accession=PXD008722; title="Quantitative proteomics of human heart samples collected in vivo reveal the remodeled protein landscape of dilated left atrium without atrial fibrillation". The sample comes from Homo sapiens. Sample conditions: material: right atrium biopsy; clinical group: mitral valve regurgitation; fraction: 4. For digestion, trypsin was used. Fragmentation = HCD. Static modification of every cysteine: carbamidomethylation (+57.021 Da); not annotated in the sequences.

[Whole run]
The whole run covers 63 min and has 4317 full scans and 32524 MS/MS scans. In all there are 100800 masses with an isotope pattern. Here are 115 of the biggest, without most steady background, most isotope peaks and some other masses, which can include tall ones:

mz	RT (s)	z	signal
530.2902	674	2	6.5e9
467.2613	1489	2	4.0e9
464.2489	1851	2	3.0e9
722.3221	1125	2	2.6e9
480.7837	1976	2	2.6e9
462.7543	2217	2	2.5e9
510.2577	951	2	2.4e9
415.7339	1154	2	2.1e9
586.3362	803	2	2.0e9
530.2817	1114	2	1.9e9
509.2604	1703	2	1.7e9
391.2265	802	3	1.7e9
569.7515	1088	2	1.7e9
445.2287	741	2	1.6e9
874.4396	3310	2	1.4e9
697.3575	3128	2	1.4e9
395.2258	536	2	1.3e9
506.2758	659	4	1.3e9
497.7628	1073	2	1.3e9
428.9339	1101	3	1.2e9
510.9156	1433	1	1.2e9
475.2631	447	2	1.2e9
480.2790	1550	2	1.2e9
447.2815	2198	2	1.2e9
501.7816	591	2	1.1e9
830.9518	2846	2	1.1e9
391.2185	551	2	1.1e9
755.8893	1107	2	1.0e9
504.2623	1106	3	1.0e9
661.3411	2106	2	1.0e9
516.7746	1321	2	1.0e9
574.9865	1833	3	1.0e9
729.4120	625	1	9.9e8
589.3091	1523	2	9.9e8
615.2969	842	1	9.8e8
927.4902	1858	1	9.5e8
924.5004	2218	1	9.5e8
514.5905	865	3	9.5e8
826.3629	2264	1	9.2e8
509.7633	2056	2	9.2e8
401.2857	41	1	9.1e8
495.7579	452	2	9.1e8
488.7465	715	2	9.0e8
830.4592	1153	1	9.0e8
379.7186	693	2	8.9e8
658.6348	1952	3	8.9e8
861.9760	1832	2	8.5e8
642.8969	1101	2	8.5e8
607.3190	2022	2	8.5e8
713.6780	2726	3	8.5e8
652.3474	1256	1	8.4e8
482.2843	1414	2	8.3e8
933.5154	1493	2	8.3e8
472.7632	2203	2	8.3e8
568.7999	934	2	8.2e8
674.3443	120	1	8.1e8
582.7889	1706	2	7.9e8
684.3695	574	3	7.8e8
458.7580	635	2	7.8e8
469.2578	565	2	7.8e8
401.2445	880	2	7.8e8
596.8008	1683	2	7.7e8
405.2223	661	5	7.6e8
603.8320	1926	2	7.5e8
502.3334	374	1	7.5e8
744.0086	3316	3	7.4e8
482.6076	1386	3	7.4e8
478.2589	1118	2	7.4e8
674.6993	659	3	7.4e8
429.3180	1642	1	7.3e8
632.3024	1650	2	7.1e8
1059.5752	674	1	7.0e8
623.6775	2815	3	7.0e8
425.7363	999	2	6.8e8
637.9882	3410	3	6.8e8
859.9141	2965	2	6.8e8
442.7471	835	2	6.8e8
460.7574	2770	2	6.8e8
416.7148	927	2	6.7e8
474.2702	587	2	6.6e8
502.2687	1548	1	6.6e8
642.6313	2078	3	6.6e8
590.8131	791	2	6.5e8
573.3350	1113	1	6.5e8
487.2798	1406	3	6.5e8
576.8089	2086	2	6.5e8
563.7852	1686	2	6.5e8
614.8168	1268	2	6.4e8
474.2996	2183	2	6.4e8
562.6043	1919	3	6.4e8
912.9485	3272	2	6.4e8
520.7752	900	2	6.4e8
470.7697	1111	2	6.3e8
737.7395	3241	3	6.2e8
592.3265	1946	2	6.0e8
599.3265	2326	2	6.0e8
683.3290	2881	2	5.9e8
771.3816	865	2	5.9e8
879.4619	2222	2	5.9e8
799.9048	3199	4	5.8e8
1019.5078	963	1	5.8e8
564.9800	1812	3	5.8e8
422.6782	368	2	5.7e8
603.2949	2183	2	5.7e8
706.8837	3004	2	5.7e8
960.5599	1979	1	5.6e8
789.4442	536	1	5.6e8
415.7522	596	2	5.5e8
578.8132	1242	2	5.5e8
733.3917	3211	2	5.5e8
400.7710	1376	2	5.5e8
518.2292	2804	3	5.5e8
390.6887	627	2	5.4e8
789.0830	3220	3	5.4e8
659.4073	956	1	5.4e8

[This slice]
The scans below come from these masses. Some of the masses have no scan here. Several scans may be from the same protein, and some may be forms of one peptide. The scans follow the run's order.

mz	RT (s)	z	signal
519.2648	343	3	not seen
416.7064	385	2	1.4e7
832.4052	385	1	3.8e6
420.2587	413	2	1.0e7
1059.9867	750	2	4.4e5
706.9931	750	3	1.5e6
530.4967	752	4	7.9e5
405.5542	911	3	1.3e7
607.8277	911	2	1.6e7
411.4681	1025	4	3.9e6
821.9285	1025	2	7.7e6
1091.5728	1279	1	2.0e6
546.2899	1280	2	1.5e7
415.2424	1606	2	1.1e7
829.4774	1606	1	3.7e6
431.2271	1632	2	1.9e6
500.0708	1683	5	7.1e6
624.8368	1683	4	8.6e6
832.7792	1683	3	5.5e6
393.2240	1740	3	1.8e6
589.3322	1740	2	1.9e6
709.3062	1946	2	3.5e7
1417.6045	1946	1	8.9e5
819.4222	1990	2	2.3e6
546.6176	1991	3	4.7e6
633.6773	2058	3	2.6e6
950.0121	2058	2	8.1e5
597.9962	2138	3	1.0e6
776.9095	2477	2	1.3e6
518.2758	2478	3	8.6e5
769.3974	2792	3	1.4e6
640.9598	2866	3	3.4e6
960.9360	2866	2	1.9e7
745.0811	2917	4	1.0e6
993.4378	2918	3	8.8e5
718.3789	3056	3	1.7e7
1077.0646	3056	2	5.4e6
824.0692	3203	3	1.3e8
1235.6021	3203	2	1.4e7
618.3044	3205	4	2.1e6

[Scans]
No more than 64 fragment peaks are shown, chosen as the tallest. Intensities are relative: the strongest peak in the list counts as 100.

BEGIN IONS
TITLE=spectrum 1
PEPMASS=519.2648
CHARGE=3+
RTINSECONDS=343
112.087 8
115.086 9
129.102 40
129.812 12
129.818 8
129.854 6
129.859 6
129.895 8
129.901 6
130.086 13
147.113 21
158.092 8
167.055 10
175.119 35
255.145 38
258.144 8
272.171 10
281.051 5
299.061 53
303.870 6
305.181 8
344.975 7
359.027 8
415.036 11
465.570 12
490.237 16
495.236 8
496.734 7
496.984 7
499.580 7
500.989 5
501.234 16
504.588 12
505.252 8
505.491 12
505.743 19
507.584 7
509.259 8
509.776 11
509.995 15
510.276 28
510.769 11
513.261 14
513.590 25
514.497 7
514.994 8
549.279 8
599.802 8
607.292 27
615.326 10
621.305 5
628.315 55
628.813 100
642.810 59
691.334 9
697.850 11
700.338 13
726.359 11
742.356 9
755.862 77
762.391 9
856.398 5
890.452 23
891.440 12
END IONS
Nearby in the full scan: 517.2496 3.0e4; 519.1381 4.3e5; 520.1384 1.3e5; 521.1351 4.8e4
Annotation: y1+ at 175.119, y2+ at 272.171, y8+ at 628.315, y10+ at 742.356, y12+ at 856.398, y14++ at 549.279, y15++ at 599.802, b16++ at 607.292, b17++ at 642.810, b18++ at 691.334, y1-NH3+ at 158.092, y2-NH3+ at 255.145, y17-NH3++ at 697.850, y18-NH3++ at 726.359, parent-H2O+++ at 513.261, parent-NH3+++ at 513.590, imm R-NH3 at 112.087
Candidates:
- SGRGTGR(me2)GGGGGGGGGAPR: 0.35
- none of these: 0.65
Source protein: Serine/arginine-rich splicing factor 1 (SRSF1, Q07955), if the peptide is right

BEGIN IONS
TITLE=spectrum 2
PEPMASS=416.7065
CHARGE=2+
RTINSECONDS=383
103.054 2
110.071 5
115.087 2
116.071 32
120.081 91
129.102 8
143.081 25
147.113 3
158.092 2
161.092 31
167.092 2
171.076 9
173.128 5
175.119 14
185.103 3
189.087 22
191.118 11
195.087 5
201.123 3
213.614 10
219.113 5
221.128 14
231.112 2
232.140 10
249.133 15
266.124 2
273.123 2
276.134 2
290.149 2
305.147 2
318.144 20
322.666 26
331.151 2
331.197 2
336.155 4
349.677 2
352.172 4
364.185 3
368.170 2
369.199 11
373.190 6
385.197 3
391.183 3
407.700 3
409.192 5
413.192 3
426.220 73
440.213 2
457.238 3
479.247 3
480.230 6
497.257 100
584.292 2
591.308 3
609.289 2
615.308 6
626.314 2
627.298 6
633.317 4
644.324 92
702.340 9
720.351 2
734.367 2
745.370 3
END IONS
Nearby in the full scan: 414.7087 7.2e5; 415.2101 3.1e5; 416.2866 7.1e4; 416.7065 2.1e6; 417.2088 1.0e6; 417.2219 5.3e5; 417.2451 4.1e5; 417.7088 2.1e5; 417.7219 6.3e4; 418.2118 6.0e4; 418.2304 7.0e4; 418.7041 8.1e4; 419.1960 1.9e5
Annotation: y1+ at 175.119, y2+ at 232.140, y3+ at 369.199, y4+ at 426.220, y4++ at 213.614, y5+ at 497.257, y5++ at 249.133, y6+ at 644.324, y6++ at 322.666, y7+ at 745.370, y7++ at 373.190, b2+ at 189.087, b3+ at 336.155, y1-NH3+ at 158.092, y3-NH3+ at 352.172, y4-NH3+ at 409.192, y5-NH3+ at 480.230, y6-NH3+ at 627.298, y7-H2O++ at 364.185, b2-H2O+ at 171.076, b3-H2O+ at 318.144, a2+ at 161.092, parent-H2O++ at 407.700, internal GH-CO at 167.092, internal FA-CO at 191.118, internal GH at 195.087, internal FA at 219.113, internal AGH at 266.124, internal FAG at 276.134, internal FAGH at 413.192, imm H at 110.071, imm F at 120.081
Candidates:
- STFAGHGR: 0.99
Source protein: Lysosomal alpha-glucosidase (GAA, P10253)

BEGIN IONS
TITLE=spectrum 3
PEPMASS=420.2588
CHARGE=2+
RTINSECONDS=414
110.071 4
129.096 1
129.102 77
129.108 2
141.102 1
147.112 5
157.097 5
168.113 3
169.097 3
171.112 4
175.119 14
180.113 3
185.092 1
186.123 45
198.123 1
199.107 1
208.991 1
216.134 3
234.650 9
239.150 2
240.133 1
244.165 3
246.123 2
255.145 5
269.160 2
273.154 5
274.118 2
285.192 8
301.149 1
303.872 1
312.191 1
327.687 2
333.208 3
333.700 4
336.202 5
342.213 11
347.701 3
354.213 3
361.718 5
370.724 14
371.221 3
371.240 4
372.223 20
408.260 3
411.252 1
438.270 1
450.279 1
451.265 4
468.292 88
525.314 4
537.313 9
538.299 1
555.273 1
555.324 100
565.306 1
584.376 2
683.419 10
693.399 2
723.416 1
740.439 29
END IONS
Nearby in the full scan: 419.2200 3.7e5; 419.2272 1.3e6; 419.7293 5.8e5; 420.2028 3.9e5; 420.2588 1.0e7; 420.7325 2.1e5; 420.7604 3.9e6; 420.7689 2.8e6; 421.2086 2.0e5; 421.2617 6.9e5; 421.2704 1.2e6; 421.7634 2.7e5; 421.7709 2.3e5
Annotation: y1+ at 175.119, y3+ at 371.240, y4+ at 468.292, y4++ at 234.650, y5+ at 555.324, y6+ at 683.419, y6++ at 342.213, y7+ at 740.439, y7++ at 370.724, b2+ at 157.097, b3+ at 285.192, b4+ at 372.223, y4-H2O+ at 450.279, y5-H2O+ at 537.313, y5-NH3+ at 538.299, y5-H2O++ at 269.160, y6-NH3++ at 333.700, y7-NH3+ at 723.416, y7-H2O++ at 361.718, b4-H2O+ at 354.213, b5-H2O+ at 451.265, a2+ at 129.102, parent-H2O++ at 411.252, internal SP at 185.092, internal GK at 186.123, internal KS-H2O at 198.123, internal KS at 216.134, internal GKS-H2O at 255.145, internal GKS at 273.154
Candidates:
- VGKSPPVR: 0.99
Source protein: Versican core protein (VCAN, P13611)

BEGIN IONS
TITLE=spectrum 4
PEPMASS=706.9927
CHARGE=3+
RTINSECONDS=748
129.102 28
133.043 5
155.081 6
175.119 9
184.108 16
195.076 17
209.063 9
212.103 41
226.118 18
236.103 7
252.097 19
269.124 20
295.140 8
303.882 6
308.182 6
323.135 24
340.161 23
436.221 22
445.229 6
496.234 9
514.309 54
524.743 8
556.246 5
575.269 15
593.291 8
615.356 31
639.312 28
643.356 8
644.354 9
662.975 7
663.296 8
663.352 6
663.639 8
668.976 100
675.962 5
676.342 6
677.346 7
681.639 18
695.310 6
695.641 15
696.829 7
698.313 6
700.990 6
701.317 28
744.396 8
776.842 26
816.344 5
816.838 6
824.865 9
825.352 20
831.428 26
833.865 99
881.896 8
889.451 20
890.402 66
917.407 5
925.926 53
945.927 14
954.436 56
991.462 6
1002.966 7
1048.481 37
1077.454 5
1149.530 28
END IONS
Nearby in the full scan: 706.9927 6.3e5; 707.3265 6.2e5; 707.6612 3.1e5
Annotation: y1+ at 175.119, y4+ at 514.309, y5+ at 615.356, y5++ at 308.182, y6+ at 744.396, y7+ at 831.428, y8+ at 991.462, y8++ at 496.234, y9+ at 1048.481, y9++ at 524.743, y10+ at 1149.530, y10++ at 575.269, y11++ at 639.312, y12++ at 696.829, y13++ at 776.842, y14++ at 833.865, y15++ at 890.402, y16++ at 925.926, y17++ at 954.436, y18++ at 1002.966, y18+++ at 668.976, b2+ at 212.103, b3+ at 269.124, b4+ at 340.161, y14-H2O++ at 824.865, y14-NH3++ at 825.352, y15-NH3++ at 881.896, y16-NH3++ at 917.407, y17-NH3++ at 945.927, b2-NH3+ at 195.076, b3-NH3+ at 252.097, b4-NH3+ at 323.135, b5-NH3+ at 436.221, b11-NH3++ at 556.246, a2+ at 184.108, parent-H2O+++ at 700.990, parent-NH3+++ at 701.317, internal PG at 155.081, internal PGA at 226.118, imm C(cam) at 133.043
Candidates:
- NPGALNCDKTGCSETPKNR: 0.99
Source protein: Sarcalumenin (SRL, Q86TD4)

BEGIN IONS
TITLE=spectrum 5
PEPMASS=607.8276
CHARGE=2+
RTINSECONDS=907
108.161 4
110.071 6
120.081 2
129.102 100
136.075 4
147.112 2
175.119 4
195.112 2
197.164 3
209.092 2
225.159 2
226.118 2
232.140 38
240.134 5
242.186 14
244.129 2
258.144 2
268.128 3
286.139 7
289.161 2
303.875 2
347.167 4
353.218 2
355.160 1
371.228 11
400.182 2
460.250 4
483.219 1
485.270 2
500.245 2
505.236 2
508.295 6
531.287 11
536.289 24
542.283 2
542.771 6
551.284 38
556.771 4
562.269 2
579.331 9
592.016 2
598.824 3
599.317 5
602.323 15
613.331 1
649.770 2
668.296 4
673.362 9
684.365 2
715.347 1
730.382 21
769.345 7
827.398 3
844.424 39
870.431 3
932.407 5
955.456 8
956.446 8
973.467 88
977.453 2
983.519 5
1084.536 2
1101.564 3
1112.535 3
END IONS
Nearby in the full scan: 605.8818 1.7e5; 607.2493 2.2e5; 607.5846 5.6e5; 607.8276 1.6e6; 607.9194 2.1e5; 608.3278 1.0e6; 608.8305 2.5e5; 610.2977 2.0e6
Annotation: y1+ at 175.119, y2+ at 232.140, y3+ at 347.167, y4+ at 460.250, y5+ at 531.287, y6+ at 602.323, y7+ at 673.362, y8+ at 730.382, y9+ at 844.424, y10+ at 973.467, y11+ at 1101.564, y11++ at 551.284, b2+ at 242.186, b3+ at 371.228, b4+ at 485.270, b6+ at 613.331, b7+ at 684.365, b10+ at 983.519, y9-NH3+ at 827.398, y10-H2O+ at 955.456, y10-NH3+ at 956.446, y11-NH3+ at 1084.536, y11-NH3++ at 542.771, b2-NH3+ at 225.159, b3-H2O+ at 353.218, parent-H2O++ at 598.824, parent-NH3++ at 599.317, internal KE-H2O at 240.134, internal KE at 258.144, internal LDG at 286.139
Candidates:
- IKENGAAALDGR: 0.99
Source protein: Synaptojanin-2-binding protein (SYNJ2BP, P57105)

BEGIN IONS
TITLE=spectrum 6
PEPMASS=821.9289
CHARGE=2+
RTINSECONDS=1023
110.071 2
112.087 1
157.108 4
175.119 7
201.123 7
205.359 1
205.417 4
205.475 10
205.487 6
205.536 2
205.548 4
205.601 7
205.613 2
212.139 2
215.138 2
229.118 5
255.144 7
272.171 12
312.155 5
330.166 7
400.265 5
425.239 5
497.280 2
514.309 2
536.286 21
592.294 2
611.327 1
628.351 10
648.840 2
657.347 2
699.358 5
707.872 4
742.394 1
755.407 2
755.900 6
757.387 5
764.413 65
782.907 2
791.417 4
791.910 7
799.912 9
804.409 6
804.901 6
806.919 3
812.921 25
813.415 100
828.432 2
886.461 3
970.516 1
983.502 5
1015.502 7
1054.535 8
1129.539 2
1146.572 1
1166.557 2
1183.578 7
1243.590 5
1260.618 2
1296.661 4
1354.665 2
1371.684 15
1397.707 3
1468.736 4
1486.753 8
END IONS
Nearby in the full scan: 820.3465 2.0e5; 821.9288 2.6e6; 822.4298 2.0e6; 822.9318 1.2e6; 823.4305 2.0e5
Annotation: y1+ at 175.119, y2+ at 272.171, y3+ at 400.265, y4+ at 514.309, y5+ at 628.351, y6+ at 757.387, y9++ at 536.286, y11++ at 657.347, y12++ at 707.872, y13++ at 764.413, b2+ at 229.118, b3+ at 330.166, b8+ at 886.461, b9+ at 1015.502, b10+ at 1129.539, b11+ at 1243.590, b12+ at 1371.684, b13+ at 1468.736, y1-H2O+ at 157.108, y2-NH3+ at 255.144, y4-NH3+ at 497.280, y5-NH3+ at 611.327, y8-NH3+ at 983.502, y9-NH3+ at 1054.535, y10-NH3+ at 1183.578, y10-NH3++ at 592.294, y11-NH3+ at 1296.661, y11-NH3++ at 648.840, y12-NH3+ at 1397.707, y12-NH3++ at 699.358, y13-H2O++ at 755.407, y13-NH3++ at 755.900, b3-H2O+ at 312.155, b4-H2O+ at 425.239, b12-NH3+ at 1354.665, a2+ at 201.123, parent-H2O++ at 812.921, parent-NH3++ at 813.415, internal IT at 215.138, imm R-NH3 at 112.087
Candidates:
- DITLEASRENNKPR: 0.99
Source protein: Serine/threonine-protein phosphatase 2A 55 kDa regulatory subunit B alpha isoform (PPP2R2A, P63151)

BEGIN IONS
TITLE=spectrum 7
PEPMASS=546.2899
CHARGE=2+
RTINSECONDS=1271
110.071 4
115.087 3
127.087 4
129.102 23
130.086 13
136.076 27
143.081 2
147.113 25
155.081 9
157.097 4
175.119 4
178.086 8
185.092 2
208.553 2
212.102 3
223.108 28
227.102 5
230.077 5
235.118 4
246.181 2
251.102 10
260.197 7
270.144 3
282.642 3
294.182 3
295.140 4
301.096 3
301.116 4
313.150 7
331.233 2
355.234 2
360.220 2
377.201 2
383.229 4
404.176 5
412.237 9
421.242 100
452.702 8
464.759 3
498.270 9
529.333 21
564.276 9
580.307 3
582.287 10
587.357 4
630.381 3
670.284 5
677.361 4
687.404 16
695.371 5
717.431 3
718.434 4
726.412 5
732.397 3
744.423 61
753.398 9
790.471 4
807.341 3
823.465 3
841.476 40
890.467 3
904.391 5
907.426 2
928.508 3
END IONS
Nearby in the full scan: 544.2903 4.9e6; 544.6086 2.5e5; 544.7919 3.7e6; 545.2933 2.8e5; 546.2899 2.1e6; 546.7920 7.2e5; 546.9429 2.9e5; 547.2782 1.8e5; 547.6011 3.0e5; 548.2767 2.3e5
Annotation: y1+ at 147.113, y2+ at 260.197, y3+ at 331.233, y5+ at 529.333, y6+ at 630.381, y7+ at 687.404, y8+ at 744.423, y9+ at 841.476, y9++ at 421.242, y10+ at 928.508, y10++ at 464.759, b2+ at 251.102, y1-H2O+ at 129.102, y1-NH3+ at 130.086, y8-H2O+ at 726.412, y9-H2O+ at 823.465, y9-H2O++ at 412.237, a2+ at 223.108, internal PG-CO at 127.087, internal PG at 155.081, internal SP-CO at 157.097, internal SP at 185.092, internal PGG at 212.102, internal PTA at 270.144, internal PGGT at 313.150, internal PTAI at 383.229, imm Y at 136.076
Candidates:
- YSPGGTPTAIK: 0.99
Source protein: Plasma kallikrein (KLKB1, P03952)

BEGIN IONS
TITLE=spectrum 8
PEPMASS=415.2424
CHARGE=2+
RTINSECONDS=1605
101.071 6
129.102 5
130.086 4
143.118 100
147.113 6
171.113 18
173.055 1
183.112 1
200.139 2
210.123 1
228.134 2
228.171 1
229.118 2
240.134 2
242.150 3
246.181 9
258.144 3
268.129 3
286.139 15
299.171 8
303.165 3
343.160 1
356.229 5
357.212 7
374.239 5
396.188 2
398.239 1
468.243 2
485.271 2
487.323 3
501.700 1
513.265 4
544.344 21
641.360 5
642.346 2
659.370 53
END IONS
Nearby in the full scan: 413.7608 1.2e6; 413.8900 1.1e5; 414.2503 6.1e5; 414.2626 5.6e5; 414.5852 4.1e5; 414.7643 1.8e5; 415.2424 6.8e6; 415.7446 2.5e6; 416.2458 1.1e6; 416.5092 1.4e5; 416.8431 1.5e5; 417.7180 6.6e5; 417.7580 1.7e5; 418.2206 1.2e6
Annotation: y1+ at 147.113, y2+ at 246.181, y3+ at 374.239, y4+ at 487.323, y5+ at 544.344, y6+ at 659.370, b2+ at 171.113, b3+ at 286.139, b4+ at 343.160, y1-H2O+ at 129.102, y1-NH3+ at 130.086, y2-H2O+ at 228.171, y3-H2O+ at 356.229, y3-NH3+ at 357.212, y6-H2O+ at 641.360, y6-NH3+ at 642.346, b3-H2O+ at 268.129, a2+ at 143.118, a3+ at 258.144, internal DG at 173.055, internal QV-CO at 200.139, internal QV at 228.134, internal LD at 229.118, internal LQ at 242.150, internal GLQ at 299.171, internal GLQV at 398.239, imm Q at 101.071
Candidates:
- GLDGLQVK: 0.99
Source protein: Protein FAM185A (FAM185A, Q8N0U4)

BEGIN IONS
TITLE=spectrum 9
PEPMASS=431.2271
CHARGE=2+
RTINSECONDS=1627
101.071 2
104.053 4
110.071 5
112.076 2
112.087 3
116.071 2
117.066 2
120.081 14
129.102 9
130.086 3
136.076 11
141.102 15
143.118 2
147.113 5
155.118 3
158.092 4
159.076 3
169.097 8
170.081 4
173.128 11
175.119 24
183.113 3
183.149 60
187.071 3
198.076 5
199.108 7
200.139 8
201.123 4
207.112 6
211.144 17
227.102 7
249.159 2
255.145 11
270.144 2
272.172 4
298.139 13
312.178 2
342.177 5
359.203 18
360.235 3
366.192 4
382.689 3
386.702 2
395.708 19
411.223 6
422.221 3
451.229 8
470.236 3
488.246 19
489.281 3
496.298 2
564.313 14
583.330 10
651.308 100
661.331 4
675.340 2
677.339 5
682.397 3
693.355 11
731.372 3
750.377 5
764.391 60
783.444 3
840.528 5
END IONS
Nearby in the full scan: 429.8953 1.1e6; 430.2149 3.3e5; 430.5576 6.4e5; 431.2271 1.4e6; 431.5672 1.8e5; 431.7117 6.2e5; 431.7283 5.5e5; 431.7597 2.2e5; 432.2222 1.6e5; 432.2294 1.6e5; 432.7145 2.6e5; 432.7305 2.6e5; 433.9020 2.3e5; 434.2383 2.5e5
Annotation: y1+ at 175.119, y4+ at 488.246, y5+ at 651.308, y6+ at 764.391, b2+ at 211.144, y1-NH3+ at 158.092, y4-H2O+ at 470.236, a2+ at 183.149, parent-H2O++ at 422.221, imm R-NH3 at 112.087, imm Y at 136.076
Candidates:
- PLYPSER: 0.60
- none of these: 0.40

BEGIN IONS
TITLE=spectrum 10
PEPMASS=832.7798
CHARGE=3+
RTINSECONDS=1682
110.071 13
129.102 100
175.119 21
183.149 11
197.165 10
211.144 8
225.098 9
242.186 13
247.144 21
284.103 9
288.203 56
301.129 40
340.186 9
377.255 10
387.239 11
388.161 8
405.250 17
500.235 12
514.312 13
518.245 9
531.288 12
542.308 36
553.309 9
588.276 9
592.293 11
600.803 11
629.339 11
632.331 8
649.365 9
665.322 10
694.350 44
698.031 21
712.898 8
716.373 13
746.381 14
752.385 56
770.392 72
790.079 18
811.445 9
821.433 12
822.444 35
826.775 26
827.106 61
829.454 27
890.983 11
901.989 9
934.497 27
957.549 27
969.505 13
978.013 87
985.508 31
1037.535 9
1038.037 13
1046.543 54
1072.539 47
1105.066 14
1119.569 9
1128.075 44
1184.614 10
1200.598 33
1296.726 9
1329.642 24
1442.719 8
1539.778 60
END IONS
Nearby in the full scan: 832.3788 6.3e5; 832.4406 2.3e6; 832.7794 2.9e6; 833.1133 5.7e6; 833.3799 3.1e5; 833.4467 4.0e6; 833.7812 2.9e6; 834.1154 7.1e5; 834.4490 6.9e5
Annotation: y1+ at 175.119, y2+ at 288.203, y4+ at 531.288, y5+ at 694.350, y6+ at 822.444, y7+ at 985.508, y8+ at 1072.539, y9+ at 1200.598, y9++ at 600.803, y10+ at 1329.642, y10++ at 665.322, y11+ at 1442.719, y12+ at 1539.778, y12++ at 770.392, y14++ at 890.983, y15++ at 934.497, y16++ at 978.013, y17++ at 1046.543, y17+++ at 698.031, y18++ at 1128.075, y18+++ at 752.385, y19++ at 1184.614, y19+++ at 790.079, b2+ at 242.186, b3+ at 405.250, b4+ at 542.308, b5+ at 629.339, b6+ at 716.373, b7+ at 829.454, b8+ at 957.549, b11+ at 1296.726, b12++ at 712.898, b15++ at 901.989, b18++ at 1105.066, y9-NH3++ at 592.293, y16-NH3++ at 969.505, y17-H2O++ at 1037.535, y17-NH3++ at 1038.037, y18-NH3++ at 1119.569, b3-H2O+ at 387.239, b7-H2O+ at 811.445, a3+ at 377.255, a4+ at 514.312, parent-H2O+++ at 826.775, parent-NH3+++ at 827.106, internal PL-CO at 183.149, internal PL at 211.144, internal HS at 225.098, internal YH at 301.129, internal PLE at 340.186, internal YHS at 388.161, imm H at 110.071
Candidates:
- KIYHSSIKPLEQSYKYNELR: 0.99
Source protein: Sarcalumenin (SRL, Q86TD4)

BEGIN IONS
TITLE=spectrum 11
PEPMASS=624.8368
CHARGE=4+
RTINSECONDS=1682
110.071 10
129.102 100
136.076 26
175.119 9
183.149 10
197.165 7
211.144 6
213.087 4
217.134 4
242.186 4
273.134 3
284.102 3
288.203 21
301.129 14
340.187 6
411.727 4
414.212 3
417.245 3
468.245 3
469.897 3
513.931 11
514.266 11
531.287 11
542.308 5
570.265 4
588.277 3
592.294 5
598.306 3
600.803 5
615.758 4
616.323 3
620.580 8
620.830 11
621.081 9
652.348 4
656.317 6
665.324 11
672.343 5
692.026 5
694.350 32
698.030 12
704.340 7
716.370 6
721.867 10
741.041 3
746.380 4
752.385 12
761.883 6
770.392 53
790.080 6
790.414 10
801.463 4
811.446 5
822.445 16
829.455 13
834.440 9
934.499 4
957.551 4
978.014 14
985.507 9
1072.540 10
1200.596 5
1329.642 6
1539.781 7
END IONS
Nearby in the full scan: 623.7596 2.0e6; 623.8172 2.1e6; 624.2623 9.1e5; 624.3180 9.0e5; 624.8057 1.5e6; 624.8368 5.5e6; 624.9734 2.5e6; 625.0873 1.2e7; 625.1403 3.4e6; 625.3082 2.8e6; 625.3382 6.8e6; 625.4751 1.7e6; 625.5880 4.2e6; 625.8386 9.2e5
Same neutral mass as scan 10, in a different charge state and at about the same time. The peaks in common include scan 10's y10++, y12+, y12++, y15++, y16++, y17+++, y18+++ and y19+++.
Annotation: y1+ at 175.119, y2+ at 288.203, y3+ at 417.245, y4+ at 531.287, y5+ at 694.350, y6+ at 822.445, y6++ at 411.727, y7+ at 985.507, y8+ at 1072.540, y9+ at 1200.596, y9++ at 600.803, y10+ at 1329.642, y10++ at 665.324, y11++ at 721.867, y12+ at 1539.781, y12++ at 770.392, y12+++ at 513.931, y13++ at 834.440, y15++ at 934.499, y16++ at 978.014, y16+++ at 652.348, y17+++ at 698.030, y18+++ at 752.385, y19+++ at 790.080, b2+ at 242.186, b4+ at 542.308, b6+ at 716.370, b7+ at 829.455, b8+ at 957.551, y4-NH3+ at 514.266, y9-NH3++ at 592.294, y10-H2O++ at 656.317, y12-NH3++ at 761.883, b7-H2O+ at 811.446, a7+ at 801.463, parent-NH3++++ at 620.580, internal PL-CO at 183.149, internal PL at 211.144, internal YH-CO at 273.134, internal YH at 301.129, internal PLE at 340.187, internal IYH at 414.212, internal PLEQ at 468.245, imm H at 110.071, imm Y at 136.076, parent-NH3++++ 13C at 620.830, parent-NH3++++ 13C2 at 621.081, y19+++ 13C at 790.414
Candidates:
- KIYHSSIKPLEQSYKYNELR: 0.99
Source protein: Sarcalumenin (SRL, Q86TD4)

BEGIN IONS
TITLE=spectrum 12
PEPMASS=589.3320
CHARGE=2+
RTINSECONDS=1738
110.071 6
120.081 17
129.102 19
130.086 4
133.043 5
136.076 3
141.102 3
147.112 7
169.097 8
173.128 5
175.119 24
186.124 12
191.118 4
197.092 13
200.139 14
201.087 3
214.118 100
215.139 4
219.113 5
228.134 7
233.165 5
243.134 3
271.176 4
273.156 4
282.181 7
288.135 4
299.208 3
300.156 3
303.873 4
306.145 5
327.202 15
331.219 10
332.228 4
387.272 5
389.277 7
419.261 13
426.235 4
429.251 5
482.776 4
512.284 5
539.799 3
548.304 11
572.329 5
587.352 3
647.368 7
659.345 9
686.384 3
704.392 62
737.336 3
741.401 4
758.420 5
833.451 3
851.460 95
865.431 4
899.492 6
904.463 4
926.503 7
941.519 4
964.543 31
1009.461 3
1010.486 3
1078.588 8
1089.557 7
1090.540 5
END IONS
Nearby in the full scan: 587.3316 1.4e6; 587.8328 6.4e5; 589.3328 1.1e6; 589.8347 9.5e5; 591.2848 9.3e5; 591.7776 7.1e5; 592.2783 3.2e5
Annotation: y1+ at 147.112, y3+ at 332.228, y4+ at 419.261, y5+ at 548.304, y6+ at 647.368, y7+ at 704.392, y8+ at 851.460, y8++ at 426.235, y9+ at 964.543, y9++ at 482.776, y10+ at 1078.588, y10++ at 539.799, b2+ at 214.118, b3+ at 327.202, y1-H2O+ at 129.102, y1-NH3+ at 130.086, y7-H2O+ at 686.384, y8-H2O+ at 833.451, b2-NH3+ at 197.092, a2+ at 186.124, a3+ at 299.208, internal NI-CO at 200.139, internal NI at 228.134, internal SGK at 273.156, imm F at 120.081
Candidates:
- VNIFGVESGKK: 0.99
Source protein: Superkiller complex protein 8 (SKIC8, Q9GZS3)

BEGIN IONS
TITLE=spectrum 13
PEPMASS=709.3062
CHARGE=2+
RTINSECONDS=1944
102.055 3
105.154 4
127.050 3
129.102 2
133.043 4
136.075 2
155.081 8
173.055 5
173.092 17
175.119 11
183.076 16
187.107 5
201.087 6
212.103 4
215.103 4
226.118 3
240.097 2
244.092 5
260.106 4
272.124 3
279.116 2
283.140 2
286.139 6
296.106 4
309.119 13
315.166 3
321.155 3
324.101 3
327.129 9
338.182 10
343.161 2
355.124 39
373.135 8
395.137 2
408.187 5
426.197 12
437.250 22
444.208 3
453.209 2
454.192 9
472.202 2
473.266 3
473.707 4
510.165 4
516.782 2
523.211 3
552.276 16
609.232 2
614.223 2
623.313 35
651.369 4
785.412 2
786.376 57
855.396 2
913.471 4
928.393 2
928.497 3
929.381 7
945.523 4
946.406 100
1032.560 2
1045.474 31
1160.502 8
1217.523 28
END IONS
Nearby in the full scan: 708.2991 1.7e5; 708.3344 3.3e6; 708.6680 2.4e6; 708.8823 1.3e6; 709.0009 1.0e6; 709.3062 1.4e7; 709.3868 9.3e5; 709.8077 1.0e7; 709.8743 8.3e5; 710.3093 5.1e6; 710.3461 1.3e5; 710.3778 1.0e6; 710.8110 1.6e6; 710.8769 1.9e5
Annotation: y1+ at 175.119, y2+ at 338.182, y3+ at 437.250, y4+ at 552.276, y5+ at 623.313, y6+ at 786.376, y7+ at 946.406, y7++ at 473.707, y8+ at 1045.474, y9+ at 1160.502, y10+ at 1217.523, b2+ at 201.087, b4+ at 373.135, b5+ at 472.202, y2-NH3+ at 321.155, y7-H2O+ at 928.393, y7-NH3+ at 929.381, b2-H2O+ at 183.076, b3-H2O+ at 240.097, b4-H2O+ at 355.124, b5-H2O+ at 454.192, b6-H2O+ at 614.223, a1+ at 102.055, a2+ at 173.092, a5+ at 444.208, internal GD at 173.055, internal DV-CO at 187.107, internal DV at 215.103, internal AGD at 244.092, internal VC at 260.106, internal GDV at 272.124, internal ADV at 286.139, internal CY-CO at 296.106, internal CY at 324.101, internal AGDV at 343.161, internal CYA at 395.137, internal CYAD at 510.165, imm C(cam) at 133.043, imm Y at 136.075
Candidates:
- EAGDVCYADVYR: 0.99
Source protein: Serine/arginine-rich splicing factor 1 (SRSF1, Q07955)

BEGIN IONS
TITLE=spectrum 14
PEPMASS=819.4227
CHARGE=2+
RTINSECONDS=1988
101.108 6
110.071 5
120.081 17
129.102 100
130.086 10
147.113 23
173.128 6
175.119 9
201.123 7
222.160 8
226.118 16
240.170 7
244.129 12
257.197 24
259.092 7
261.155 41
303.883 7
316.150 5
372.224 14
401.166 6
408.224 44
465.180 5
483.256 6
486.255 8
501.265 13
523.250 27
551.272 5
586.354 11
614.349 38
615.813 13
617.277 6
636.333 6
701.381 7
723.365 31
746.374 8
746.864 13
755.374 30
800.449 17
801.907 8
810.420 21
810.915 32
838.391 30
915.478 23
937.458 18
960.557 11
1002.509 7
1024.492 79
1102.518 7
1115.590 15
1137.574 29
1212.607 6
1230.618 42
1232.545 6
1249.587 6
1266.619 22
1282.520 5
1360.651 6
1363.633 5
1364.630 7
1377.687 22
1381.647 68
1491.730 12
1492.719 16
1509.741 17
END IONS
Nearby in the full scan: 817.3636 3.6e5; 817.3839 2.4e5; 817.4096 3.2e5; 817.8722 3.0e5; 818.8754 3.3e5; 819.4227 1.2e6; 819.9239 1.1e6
Annotation: y1+ at 147.113, y2+ at 261.155, y3+ at 408.224, y4+ at 523.250, y5+ at 636.333, y6+ at 723.365, y7+ at 838.391, y8+ at 937.458, y9+ at 1024.492, y10+ at 1137.574, y11+ at 1266.619, y12+ at 1381.647, y13+ at 1509.741, y13++ at 755.374, b2+ at 257.197, b3+ at 372.224, b4+ at 501.265, b5+ at 614.349, b6+ at 701.381, b7+ at 800.449, b8+ at 915.478, b9+ at 1002.509, b10+ at 1115.590, b11+ at 1230.618, b11++ at 615.813, b12+ at 1377.687, b13+ at 1491.730, b13++ at 746.374, y1-H2O+ at 129.102, y1-NH3+ at 130.086, y2-NH3+ at 244.129, y11-NH3+ at 1249.587, y12-H2O+ at 1363.633, y12-NH3+ at 1364.630, y13-NH3+ at 1492.719, y13-NH3++ at 746.864, b2-NH3+ at 240.170, b4-H2O+ at 483.256, b11-H2O+ at 1212.607, b12-NH3+ at 1360.651, a1+ at 101.108, a5+ at 586.354, parent-H2O++ at 810.420, parent-NH3++ at 810.915, internal IS-CO at 173.128, internal IS at 201.123, internal DSL at 316.150, internal KDEI at 486.255, imm F at 120.081
Candidates:
- KKDEISVDSLDFNK: 0.99
Source protein: Serine/threonine-protein phosphatase 2A 55 kDa regulatory subunit B alpha isoform (PPP2R2A, P63151)

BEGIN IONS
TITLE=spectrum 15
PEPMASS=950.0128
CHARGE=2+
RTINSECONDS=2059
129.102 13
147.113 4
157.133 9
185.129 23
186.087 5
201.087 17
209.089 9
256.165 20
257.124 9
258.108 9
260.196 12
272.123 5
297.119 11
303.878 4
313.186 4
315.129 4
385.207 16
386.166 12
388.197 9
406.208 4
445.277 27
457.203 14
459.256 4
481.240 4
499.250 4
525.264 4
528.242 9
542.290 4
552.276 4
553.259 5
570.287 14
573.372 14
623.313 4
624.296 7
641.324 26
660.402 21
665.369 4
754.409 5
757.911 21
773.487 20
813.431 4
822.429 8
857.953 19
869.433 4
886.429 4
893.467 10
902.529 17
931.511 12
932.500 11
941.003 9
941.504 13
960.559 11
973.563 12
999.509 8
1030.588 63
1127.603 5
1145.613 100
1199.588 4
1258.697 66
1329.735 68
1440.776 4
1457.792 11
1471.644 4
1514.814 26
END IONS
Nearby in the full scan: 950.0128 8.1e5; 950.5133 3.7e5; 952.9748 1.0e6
Annotation: y1+ at 147.113, y2+ at 260.196, y4+ at 445.277, y5+ at 573.372, y6+ at 660.402, y7+ at 773.487, y8+ at 902.529, y9+ at 973.563, y10+ at 1030.588, y11+ at 1145.613, y12+ at 1258.697, y13+ at 1329.735, y13++ at 665.369, y14+ at 1457.792, y15+ at 1514.814, y15++ at 757.911, y16++ at 822.429, y17++ at 857.953, y18++ at 893.467, b2+ at 185.129, b3+ at 256.165, b4+ at 385.207, b6+ at 570.287, b7+ at 641.324, b8+ at 754.409, b9+ at 869.433, y1-H2O+ at 129.102, y11-H2O+ at 1127.603, y14-NH3+ at 1440.776, y16-H2O++ at 813.431, b6-H2O+ at 552.276, b6-NH3+ at 553.259, b7-H2O+ at 623.313, b7-NH3+ at 624.296, a2+ at 157.133, a6+ at 542.290, parent-H2O++ at 941.003, parent-NH3++ at 941.504, internal GQ at 186.087, internal AE at 201.087, internal GQA at 257.124, internal AEG at 258.108, internal AAE at 272.123, internal EGQ-H2O at 297.119, internal QAI at 313.186, internal EGQ at 315.129, internal AEGQ at 386.166
Candidates:
- LAAEGQAIDGAELSKGQLK: 0.99
Source protein: WD repeat-containing protein 37 (WDR37, Q9Y2I8)

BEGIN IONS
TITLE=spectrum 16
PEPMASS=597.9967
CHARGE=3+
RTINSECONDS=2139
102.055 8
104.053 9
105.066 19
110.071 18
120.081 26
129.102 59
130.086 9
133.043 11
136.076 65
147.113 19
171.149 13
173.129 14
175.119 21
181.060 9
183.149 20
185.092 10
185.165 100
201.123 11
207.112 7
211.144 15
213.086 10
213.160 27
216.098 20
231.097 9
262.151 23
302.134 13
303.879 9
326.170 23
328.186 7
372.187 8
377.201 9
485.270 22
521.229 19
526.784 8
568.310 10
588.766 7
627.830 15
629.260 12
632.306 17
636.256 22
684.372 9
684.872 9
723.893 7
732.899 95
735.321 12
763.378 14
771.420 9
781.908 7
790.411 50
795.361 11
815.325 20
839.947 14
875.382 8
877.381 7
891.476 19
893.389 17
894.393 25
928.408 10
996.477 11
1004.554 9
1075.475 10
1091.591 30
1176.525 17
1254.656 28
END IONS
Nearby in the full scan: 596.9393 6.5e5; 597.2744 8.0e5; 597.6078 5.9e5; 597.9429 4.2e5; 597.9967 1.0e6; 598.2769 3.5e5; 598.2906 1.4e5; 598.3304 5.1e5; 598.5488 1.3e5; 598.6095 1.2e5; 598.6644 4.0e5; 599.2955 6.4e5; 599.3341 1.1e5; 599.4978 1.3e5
Annotation: y1+ at 147.113, y3+ at 377.201, y6+ at 763.378, y7+ at 891.476, y8+ at 1004.554, y9+ at 1091.591, y10+ at 1254.656, y10++ at 627.830, y11++ at 684.372, y12++ at 732.899, y13++ at 790.411, y14++ at 839.947, b2+ at 213.160, b3+ at 328.186, y1-H2O+ at 129.102, y1-NH3+ at 130.086, y12-H2O++ at 723.893, a2+ at 185.165, internal SI-CO at 173.129, internal PL-CO at 183.149, internal DP-CO at 185.092, internal SI at 201.123, internal PL at 211.144, internal DP at 213.086, internal ET at 231.097, internal DPL at 326.170, imm E at 102.055, imm Y at 136.076, y11++ 13C at 684.872
Candidates:
- LVDPLYSIKEKETEK: 0.99
Source protein: Glucosamine-6-phosphate deaminase 1 (GNPDA1, P46926)
Likely interfering peptide: KGADIM(ox)YTGTVDCWR (3+, m/z 596.94): y1+ at 175.119, b4+ at 372.187, b5+ at 485.270, y3+ at 521.229, b6+ at 632.306, y4+ at 636.256, y5+ at 735.321, y7+ at 893.389

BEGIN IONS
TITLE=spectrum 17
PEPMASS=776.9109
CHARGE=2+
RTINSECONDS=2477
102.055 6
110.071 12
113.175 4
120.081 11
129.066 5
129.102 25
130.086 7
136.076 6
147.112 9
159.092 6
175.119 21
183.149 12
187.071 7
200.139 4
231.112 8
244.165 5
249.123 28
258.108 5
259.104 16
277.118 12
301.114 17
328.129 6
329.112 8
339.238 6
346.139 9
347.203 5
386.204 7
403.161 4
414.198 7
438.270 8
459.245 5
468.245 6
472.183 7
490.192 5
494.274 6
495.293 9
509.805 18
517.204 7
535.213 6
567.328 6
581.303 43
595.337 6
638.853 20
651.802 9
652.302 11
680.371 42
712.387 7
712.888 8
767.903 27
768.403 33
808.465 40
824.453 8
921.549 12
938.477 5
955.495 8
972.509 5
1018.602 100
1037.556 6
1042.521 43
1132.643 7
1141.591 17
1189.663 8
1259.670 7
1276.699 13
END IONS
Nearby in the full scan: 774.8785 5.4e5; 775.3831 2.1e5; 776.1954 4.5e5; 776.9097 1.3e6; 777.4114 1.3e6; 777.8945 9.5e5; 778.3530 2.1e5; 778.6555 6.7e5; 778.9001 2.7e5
Annotation: y1+ at 175.119, y3+ at 347.203, y4+ at 494.274, y5+ at 581.303, y6+ at 680.371, y7+ at 808.465, y8+ at 921.549, y9+ at 1018.602, y9++ at 509.805, y10+ at 1132.643, y11+ at 1189.663, y11++ at 595.337, y12+ at 1276.699, y12++ at 638.853, y13++ at 712.387, b2+ at 277.118, b5+ at 535.213, b9+ at 972.509, y12-NH3+ at 1259.670, b2-H2O+ at 259.104, b3-H2O+ at 346.139, b4-H2O+ at 403.161, b5-H2O+ at 517.204, b9-NH3+ at 955.495, b10-NH3+ at 1042.521, a1+ at 102.055, a2+ at 249.123, parent-H2O++ at 767.903, internal PIK at 339.238, imm F at 120.081, y13++ 13C at 712.888, parent-H2O++ 13C at 768.403
Candidates:
- EFSGNPIKVSFATR: 0.99
Source protein: RNA-binding protein FUS (FUS, P35637)

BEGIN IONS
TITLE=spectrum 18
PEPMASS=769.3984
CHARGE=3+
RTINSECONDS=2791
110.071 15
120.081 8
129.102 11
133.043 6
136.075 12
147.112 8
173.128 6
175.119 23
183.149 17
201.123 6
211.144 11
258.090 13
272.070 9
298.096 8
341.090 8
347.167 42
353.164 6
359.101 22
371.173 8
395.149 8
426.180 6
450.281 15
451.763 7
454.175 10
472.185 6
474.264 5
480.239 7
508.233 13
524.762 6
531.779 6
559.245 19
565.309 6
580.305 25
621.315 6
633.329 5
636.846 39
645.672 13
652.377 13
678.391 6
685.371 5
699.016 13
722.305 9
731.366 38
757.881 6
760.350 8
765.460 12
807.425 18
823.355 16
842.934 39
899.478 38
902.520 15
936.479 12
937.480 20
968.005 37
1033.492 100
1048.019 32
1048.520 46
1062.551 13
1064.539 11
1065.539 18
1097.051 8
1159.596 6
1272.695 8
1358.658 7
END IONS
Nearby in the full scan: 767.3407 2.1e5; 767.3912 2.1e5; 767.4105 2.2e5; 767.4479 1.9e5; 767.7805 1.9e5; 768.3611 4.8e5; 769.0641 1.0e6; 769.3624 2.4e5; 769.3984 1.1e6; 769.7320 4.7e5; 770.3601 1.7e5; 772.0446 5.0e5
Annotation: y1+ at 175.119, y3+ at 347.167, y5+ at 559.245, y6+ at 722.305, y7+ at 823.355, y9+ at 1033.492, y12+ at 1358.658, y13++ at 757.881, y15++ at 842.934, y16++ at 899.478, y17++ at 968.005, y17+++ at 645.672, y18++ at 1048.019, y18+++ at 699.016, y19+++ at 731.366, b2+ at 211.144, b3+ at 371.173, b4+ at 508.233, b5+ at 621.315, b8++ at 474.264, b11+ at 1272.695, b11++ at 636.846, b12++ at 685.371, b3-H2O+ at 353.164, a2+ at 183.149, a4+ at 480.239, internal PC at 258.090, internal CH at 298.096, internal PCH at 395.149, imm H at 110.071, imm C(cam) at 133.043, imm Y at 136.075, y18++ 13C at 1048.520
Candidates:
- LPCHLAVRPLDPLTYPDGDR selected as M+1: 0.95
Source protein: Protein FAM185A (FAM185A, Q8N0U4)

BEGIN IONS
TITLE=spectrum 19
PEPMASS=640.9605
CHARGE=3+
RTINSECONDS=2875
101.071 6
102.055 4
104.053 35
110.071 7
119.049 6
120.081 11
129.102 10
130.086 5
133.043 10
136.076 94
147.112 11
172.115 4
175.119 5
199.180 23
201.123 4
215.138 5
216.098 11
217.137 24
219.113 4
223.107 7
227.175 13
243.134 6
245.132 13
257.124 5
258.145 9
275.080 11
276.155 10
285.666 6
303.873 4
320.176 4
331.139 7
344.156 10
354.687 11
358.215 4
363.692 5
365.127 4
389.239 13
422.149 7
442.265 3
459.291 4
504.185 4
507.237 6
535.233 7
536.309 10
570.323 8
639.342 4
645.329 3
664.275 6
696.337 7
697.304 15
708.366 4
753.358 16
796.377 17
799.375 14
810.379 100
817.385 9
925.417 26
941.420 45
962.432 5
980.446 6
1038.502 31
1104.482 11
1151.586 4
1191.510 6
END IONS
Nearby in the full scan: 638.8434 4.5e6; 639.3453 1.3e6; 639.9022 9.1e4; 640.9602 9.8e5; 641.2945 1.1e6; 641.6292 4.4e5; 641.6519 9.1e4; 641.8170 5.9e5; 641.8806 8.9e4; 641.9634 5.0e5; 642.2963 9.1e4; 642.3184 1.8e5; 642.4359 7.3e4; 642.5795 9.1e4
Annotation: y1+ at 147.112, y2+ at 276.155, y3+ at 389.239, y4+ at 536.309, y5+ at 696.337, y6+ at 753.358, y7+ at 810.379, y8+ at 941.420, y9+ at 1104.482, y10+ at 1191.510, b2+ at 227.175, b4+ at 442.265, b5+ at 570.323, b7+ at 817.385, b8+ at 980.446, y1-H2O+ at 129.102, y1-NH3+ at 130.086, y2-H2O+ at 258.145, b7-H2O+ at 799.375, b8-H2O+ at 962.432, a2+ at 199.180, internal LS at 201.123, internal LE-CO at 215.138, internal SQ at 216.098, internal LE at 243.134, internal QQ at 257.124, internal GGC at 275.080, internal SQQ at 344.156, internal GCF at 365.127, internal GGCF at 422.149, internal SQQC at 504.185, imm Q at 101.071, imm E at 102.055, imm M at 104.053, imm F at 120.081, imm C(cam) at 133.043, imm Y at 136.076
Candidates:
- LLSQQCSYMGGCFLEK: 0.99
Source protein: Sarcalumenin (SRL, Q86TD4)
Likely interfering peptide: MLLEVCQFSR (2+, m/z 641.82): y1+ at 175.119, b2+ at 245.132, b3+ at 358.215, y5+ at 697.304, y6+ at 796.377, y7+ at 925.417, y8+ at 1038.502, y9+ at 1151.586

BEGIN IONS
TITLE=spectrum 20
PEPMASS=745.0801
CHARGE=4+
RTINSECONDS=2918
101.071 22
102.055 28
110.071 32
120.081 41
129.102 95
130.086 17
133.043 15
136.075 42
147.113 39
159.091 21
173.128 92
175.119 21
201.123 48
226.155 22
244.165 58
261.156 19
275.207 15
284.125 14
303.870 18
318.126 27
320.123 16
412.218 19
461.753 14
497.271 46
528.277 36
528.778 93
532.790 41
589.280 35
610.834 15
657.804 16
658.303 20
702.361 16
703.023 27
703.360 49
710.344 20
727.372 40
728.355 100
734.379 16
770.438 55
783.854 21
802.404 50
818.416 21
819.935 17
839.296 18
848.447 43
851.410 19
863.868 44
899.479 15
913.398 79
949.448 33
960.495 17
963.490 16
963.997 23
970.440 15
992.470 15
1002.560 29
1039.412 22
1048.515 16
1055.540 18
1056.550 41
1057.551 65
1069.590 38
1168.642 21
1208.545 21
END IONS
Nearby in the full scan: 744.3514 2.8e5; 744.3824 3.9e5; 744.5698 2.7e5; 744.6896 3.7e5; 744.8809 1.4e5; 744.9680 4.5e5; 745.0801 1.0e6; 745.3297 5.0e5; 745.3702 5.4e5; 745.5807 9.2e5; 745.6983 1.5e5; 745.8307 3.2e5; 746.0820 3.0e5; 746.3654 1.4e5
Annotation: y1+ at 147.113, y2+ at 275.207, y7+ at 818.416, y8+ at 949.448, y9+ at 1048.515, y10+ at 1208.545, y13++ at 783.854, y14++ at 863.868, y15++ at 913.398, b2+ at 201.123, b10+ at 1039.412, y1-H2O+ at 129.102, y1-NH3+ at 130.086, a2+ at 173.128, imm Q at 101.071, imm E at 102.055, imm H at 110.071, imm F at 120.081, imm C(cam) at 133.043
Candidates:
- TVFAGSSCNDIVCTEQCVMSGHFDKK: 0.90
Source protein: Autophagy-related protein 16-1 (ATG16L1, Q676U5)

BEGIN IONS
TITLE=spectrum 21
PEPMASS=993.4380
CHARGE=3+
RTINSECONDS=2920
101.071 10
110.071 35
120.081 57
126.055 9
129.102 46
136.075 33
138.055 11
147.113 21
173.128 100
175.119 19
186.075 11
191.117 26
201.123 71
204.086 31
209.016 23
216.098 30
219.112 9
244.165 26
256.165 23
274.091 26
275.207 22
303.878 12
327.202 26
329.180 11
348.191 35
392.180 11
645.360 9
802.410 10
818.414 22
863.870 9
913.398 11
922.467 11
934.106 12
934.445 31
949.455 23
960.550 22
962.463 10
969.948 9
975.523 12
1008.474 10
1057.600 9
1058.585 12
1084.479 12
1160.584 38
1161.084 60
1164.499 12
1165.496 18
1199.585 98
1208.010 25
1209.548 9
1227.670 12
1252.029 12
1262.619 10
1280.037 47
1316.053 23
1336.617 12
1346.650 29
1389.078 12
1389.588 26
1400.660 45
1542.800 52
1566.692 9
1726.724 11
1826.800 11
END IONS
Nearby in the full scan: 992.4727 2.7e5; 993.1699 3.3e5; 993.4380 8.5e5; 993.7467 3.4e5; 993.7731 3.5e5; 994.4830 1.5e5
Annotation: y1+ at 147.113, y2+ at 275.207, y7+ at 818.414, y8+ at 949.455, y11+ at 1336.617, y13+ at 1566.692, y14+ at 1726.724, y14++ at 863.870, y15++ at 913.398, y16++ at 969.948, y18++ at 1084.479, y19++ at 1164.499, y20++ at 1208.010, y22++ at 1280.037, y24++ at 1389.078, b2+ at 201.123, b3+ at 348.191, y1-H2O+ at 129.102, a2+ at 173.128, internal AGS at 216.098, imm Q at 101.071, imm H at 110.071, imm F at 120.081, y24++ 13C at 1389.588
Candidates:
- TVFAGSSCNDIVCTEQCVMSGHFDKK selected as M+1: 0.99
Source protein: Autophagy-related protein 16-1 (ATG16L1, Q676U5)

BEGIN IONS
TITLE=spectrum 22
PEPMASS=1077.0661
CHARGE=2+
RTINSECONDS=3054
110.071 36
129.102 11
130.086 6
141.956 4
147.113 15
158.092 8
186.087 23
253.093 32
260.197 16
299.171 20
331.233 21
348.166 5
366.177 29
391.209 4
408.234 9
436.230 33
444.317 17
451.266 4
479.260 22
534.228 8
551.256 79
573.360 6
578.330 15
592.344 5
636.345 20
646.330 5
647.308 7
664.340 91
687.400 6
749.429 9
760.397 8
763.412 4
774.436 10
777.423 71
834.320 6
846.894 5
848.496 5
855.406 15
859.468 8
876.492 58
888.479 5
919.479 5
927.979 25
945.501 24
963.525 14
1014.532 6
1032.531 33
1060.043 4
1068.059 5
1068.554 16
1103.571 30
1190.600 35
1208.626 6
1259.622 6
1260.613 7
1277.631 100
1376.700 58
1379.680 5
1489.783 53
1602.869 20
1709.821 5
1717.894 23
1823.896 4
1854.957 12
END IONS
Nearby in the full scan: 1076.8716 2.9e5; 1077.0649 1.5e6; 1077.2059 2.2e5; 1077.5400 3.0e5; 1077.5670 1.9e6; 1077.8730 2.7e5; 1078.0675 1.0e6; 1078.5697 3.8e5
Annotation: y1+ at 147.113, y2+ at 260.197, y3+ at 331.233, y4+ at 444.317, y5+ at 573.360, y6+ at 687.400, y7+ at 774.436, y8+ at 888.479, y9+ at 945.501, y10+ at 1032.531, y11+ at 1103.571, y12+ at 1190.600, y13+ at 1277.631, y14+ at 1376.700, y15+ at 1489.783, y16+ at 1602.869, y17+ at 1717.894, y18+ at 1854.957, y18++ at 927.979, b2+ at 186.087, b3+ at 299.171, b4+ at 436.230, b5+ at 551.256, b6+ at 664.340, b7+ at 777.423, b8+ at 876.492, b9+ at 963.525, b12+ at 1208.626, b14+ at 1379.680, b17+ at 1709.821, b17++ at 855.406, y1-H2O+ at 129.102, y1-NH3+ at 130.086, y13-H2O+ at 1259.622, y13-NH3+ at 1260.613, b5-NH3+ at 534.228, b6-H2O+ at 646.330, b6-NH3+ at 647.308, b7-NH3+ at 760.397, b17-NH3++ at 846.894, a2+ at 158.092, a4+ at 408.234, a6+ at 636.345, a7+ at 749.429, a8+ at 848.496, parent-H2O++ at 1068.059, parent-NH3++ at 1068.554, internal HD at 253.093, internal IHD at 366.177, internal IHDI at 479.260, imm H at 110.071
Candidates:
- NAIHDILVSSASGNSNELALK: 0.99
Source protein: cAMP-dependent protein kinase inhibitor alpha (PKIA, P61925)

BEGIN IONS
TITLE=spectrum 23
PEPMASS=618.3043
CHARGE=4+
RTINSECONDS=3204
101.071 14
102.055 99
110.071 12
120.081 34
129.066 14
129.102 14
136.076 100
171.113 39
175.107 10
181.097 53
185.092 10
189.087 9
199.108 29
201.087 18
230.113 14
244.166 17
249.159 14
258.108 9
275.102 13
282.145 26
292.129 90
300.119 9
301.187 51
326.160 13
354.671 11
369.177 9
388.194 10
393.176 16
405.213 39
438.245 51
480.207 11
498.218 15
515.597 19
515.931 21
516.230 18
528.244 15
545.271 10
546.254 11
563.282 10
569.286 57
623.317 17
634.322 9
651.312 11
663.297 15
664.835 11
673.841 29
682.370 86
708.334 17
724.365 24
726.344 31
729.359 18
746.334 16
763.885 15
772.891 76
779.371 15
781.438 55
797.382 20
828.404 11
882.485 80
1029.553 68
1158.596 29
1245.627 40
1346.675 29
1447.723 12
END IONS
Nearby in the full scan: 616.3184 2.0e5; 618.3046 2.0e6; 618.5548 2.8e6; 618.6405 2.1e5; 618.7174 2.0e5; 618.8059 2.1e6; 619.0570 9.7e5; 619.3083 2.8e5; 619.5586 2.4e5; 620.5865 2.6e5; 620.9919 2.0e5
Annotation: y2+ at 244.166, y3+ at 301.187, y4+ at 438.245, y5+ at 569.286, y6+ at 682.370, y7+ at 781.438, y8+ at 882.485, y9+ at 1029.553, y10+ at 1158.596, y11+ at 1245.627, y11++ at 623.317, y12+ at 1346.675, y12++ at 673.841, y13+ at 1447.723, y13++ at 724.365, y14++ at 772.891, y14+++ at 515.597, b2+ at 292.129, b3+ at 405.213, b6+ at 726.344, b7+ at 797.382, y1-H2O+ at 129.102, y12-H2O++ at 664.835, y14-H2O++ at 763.885, y15-H2O++ at 828.404, b2-NH3+ at 275.102, b5-H2O+ at 651.312, b6-H2O+ at 708.334, b7-H2O+ at 779.371, internal GA at 129.066, internal PT-CO at 171.113, internal PT-H2O at 181.097, internal TS at 189.087, internal PT at 199.108, internal AE at 201.087, internal TGA at 230.113, internal GAE at 258.108, internal YTGA at 393.176, internal PTTSE at 516.230, internal PTTSEF at 663.297, imm Q at 101.071, imm E at 102.055, imm H at 110.071, imm F at 120.081, imm Y at 136.076, y14+++ 13C at 515.931
Candidates:
- YQLYTGAEPTTSEFTVLMHGPK: 0.99
Source protein: Sarcalumenin (SRL, Q86TD4)

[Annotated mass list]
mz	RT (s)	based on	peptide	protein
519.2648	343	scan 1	SGRGTGR(me2)GGGGGGGGGAPR (only a guess)	SRSF1, if the peptide is right
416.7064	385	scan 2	STFAGHGR	GAA
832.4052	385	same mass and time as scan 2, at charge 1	STFAGHGR	GAA
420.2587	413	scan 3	VGKSPPVR	VCAN
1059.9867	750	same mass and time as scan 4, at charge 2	NPGALNCDKTGCSETPKNR	SRL
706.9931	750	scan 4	NPGALNCDKTGCSETPKNR	SRL
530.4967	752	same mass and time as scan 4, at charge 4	NPGALNCDKTGCSETPKNR	SRL
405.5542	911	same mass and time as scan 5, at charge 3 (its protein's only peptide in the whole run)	IKENGAAALDGR	SYNJ2BP (rests on one peptide)
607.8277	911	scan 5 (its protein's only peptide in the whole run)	IKENGAAALDGR	SYNJ2BP (rests on one peptide)
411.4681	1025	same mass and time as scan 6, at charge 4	DITLEASRENNKPR	PPP2R2A
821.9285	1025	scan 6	DITLEASRENNKPR	PPP2R2A
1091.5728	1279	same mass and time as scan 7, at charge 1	YSPGGTPTAIK	KLKB1
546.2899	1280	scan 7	YSPGGTPTAIK	KLKB1
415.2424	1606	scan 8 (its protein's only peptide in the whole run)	GLDGLQVK	FAM185A (rests on one peptide)
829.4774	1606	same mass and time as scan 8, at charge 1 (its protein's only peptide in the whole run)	GLDGLQVK	FAM185A (rests on one peptide)
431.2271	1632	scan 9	PLYPSER (uncertain)	-
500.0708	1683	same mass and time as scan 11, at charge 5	KIYHSSIKPLEQSYKYNELR	SRL
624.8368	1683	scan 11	KIYHSSIKPLEQSYKYNELR	SRL
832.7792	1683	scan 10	KIYHSSIKPLEQSYKYNELR	SRL
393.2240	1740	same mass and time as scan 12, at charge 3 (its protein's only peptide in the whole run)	VNIFGVESGKK	SKIC8 (rests on one peptide)
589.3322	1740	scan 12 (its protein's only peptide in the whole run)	VNIFGVESGKK	SKIC8 (rests on one peptide)
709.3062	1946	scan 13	EAGDVCYADVYR	SRSF1
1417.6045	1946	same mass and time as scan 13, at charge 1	EAGDVCYADVYR	SRSF1
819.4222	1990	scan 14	KKDEISVDSLDFNK	PPP2R2A
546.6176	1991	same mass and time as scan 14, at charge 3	KKDEISVDSLDFNK	PPP2R2A
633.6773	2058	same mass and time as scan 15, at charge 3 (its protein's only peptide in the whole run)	LAAEGQAIDGAELSKGQLK	WDR37 (rests on one peptide)
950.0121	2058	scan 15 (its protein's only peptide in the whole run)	LAAEGQAIDGAELSKGQLK	WDR37 (rests on one peptide)
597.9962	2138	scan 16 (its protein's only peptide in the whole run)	LVDPLYSIKEKETEK	GNPDA1 (rests on one peptide)
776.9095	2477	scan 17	EFSGNPIKVSFATR	FUS
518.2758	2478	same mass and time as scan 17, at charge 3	EFSGNPIKVSFATR	FUS
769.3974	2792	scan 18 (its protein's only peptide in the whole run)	LPCHLAVRPLDPLTYPDGDR selected as M+1	FAM185A (rests on one peptide)
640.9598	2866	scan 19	LLSQQCSYMGGCFLEK	SRL
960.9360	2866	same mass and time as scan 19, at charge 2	LLSQQCSYMGGCFLEK	SRL
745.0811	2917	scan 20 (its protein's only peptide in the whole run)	TVFAGSSCNDIVCTEQCVMSGHFDKK	ATG16L1 (rests on one peptide)
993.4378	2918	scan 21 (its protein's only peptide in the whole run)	TVFAGSSCNDIVCTEQCVMSGHFDKK selected as M+1	ATG16L1 (rests on one peptide)
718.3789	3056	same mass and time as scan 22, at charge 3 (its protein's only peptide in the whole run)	NAIHDILVSSASGNSNELALK	PKIA (rests on one peptide)
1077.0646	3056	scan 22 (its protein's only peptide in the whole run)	NAIHDILVSSASGNSNELALK	PKIA (rests on one peptide)
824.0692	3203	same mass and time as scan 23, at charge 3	YQLYTGAEPTTSEFTVLMHGPK	SRL
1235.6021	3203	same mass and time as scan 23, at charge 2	YQLYTGAEPTTSEFTVLMHGPK	SRL
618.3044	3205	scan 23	YQLYTGAEPTTSEFTVLMHGPK	SRL

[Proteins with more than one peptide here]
- Scans 4, 10, 11, 19 and 23: 4 peptides of Sarcalumenin (SRL, Q86TD4). These scans cover residues 62-81, 121-142, 415-430 and 451-469 of its 473 residues.
- Scans 6 and 14: 2 peptides of Serine/threonine-protein phosphatase 2A 55 kDa regulatory subunit B alpha isoform (PPP2R2A, P63151). These scans cover residues 376-389 and 404-417 of its 447 residues.
- Scans 8 and 18: 2 peptides of Protein FAM185A (FAM185A, Q8N0U4). These scans cover residues 81-100 and 114-121 of its 392 residues.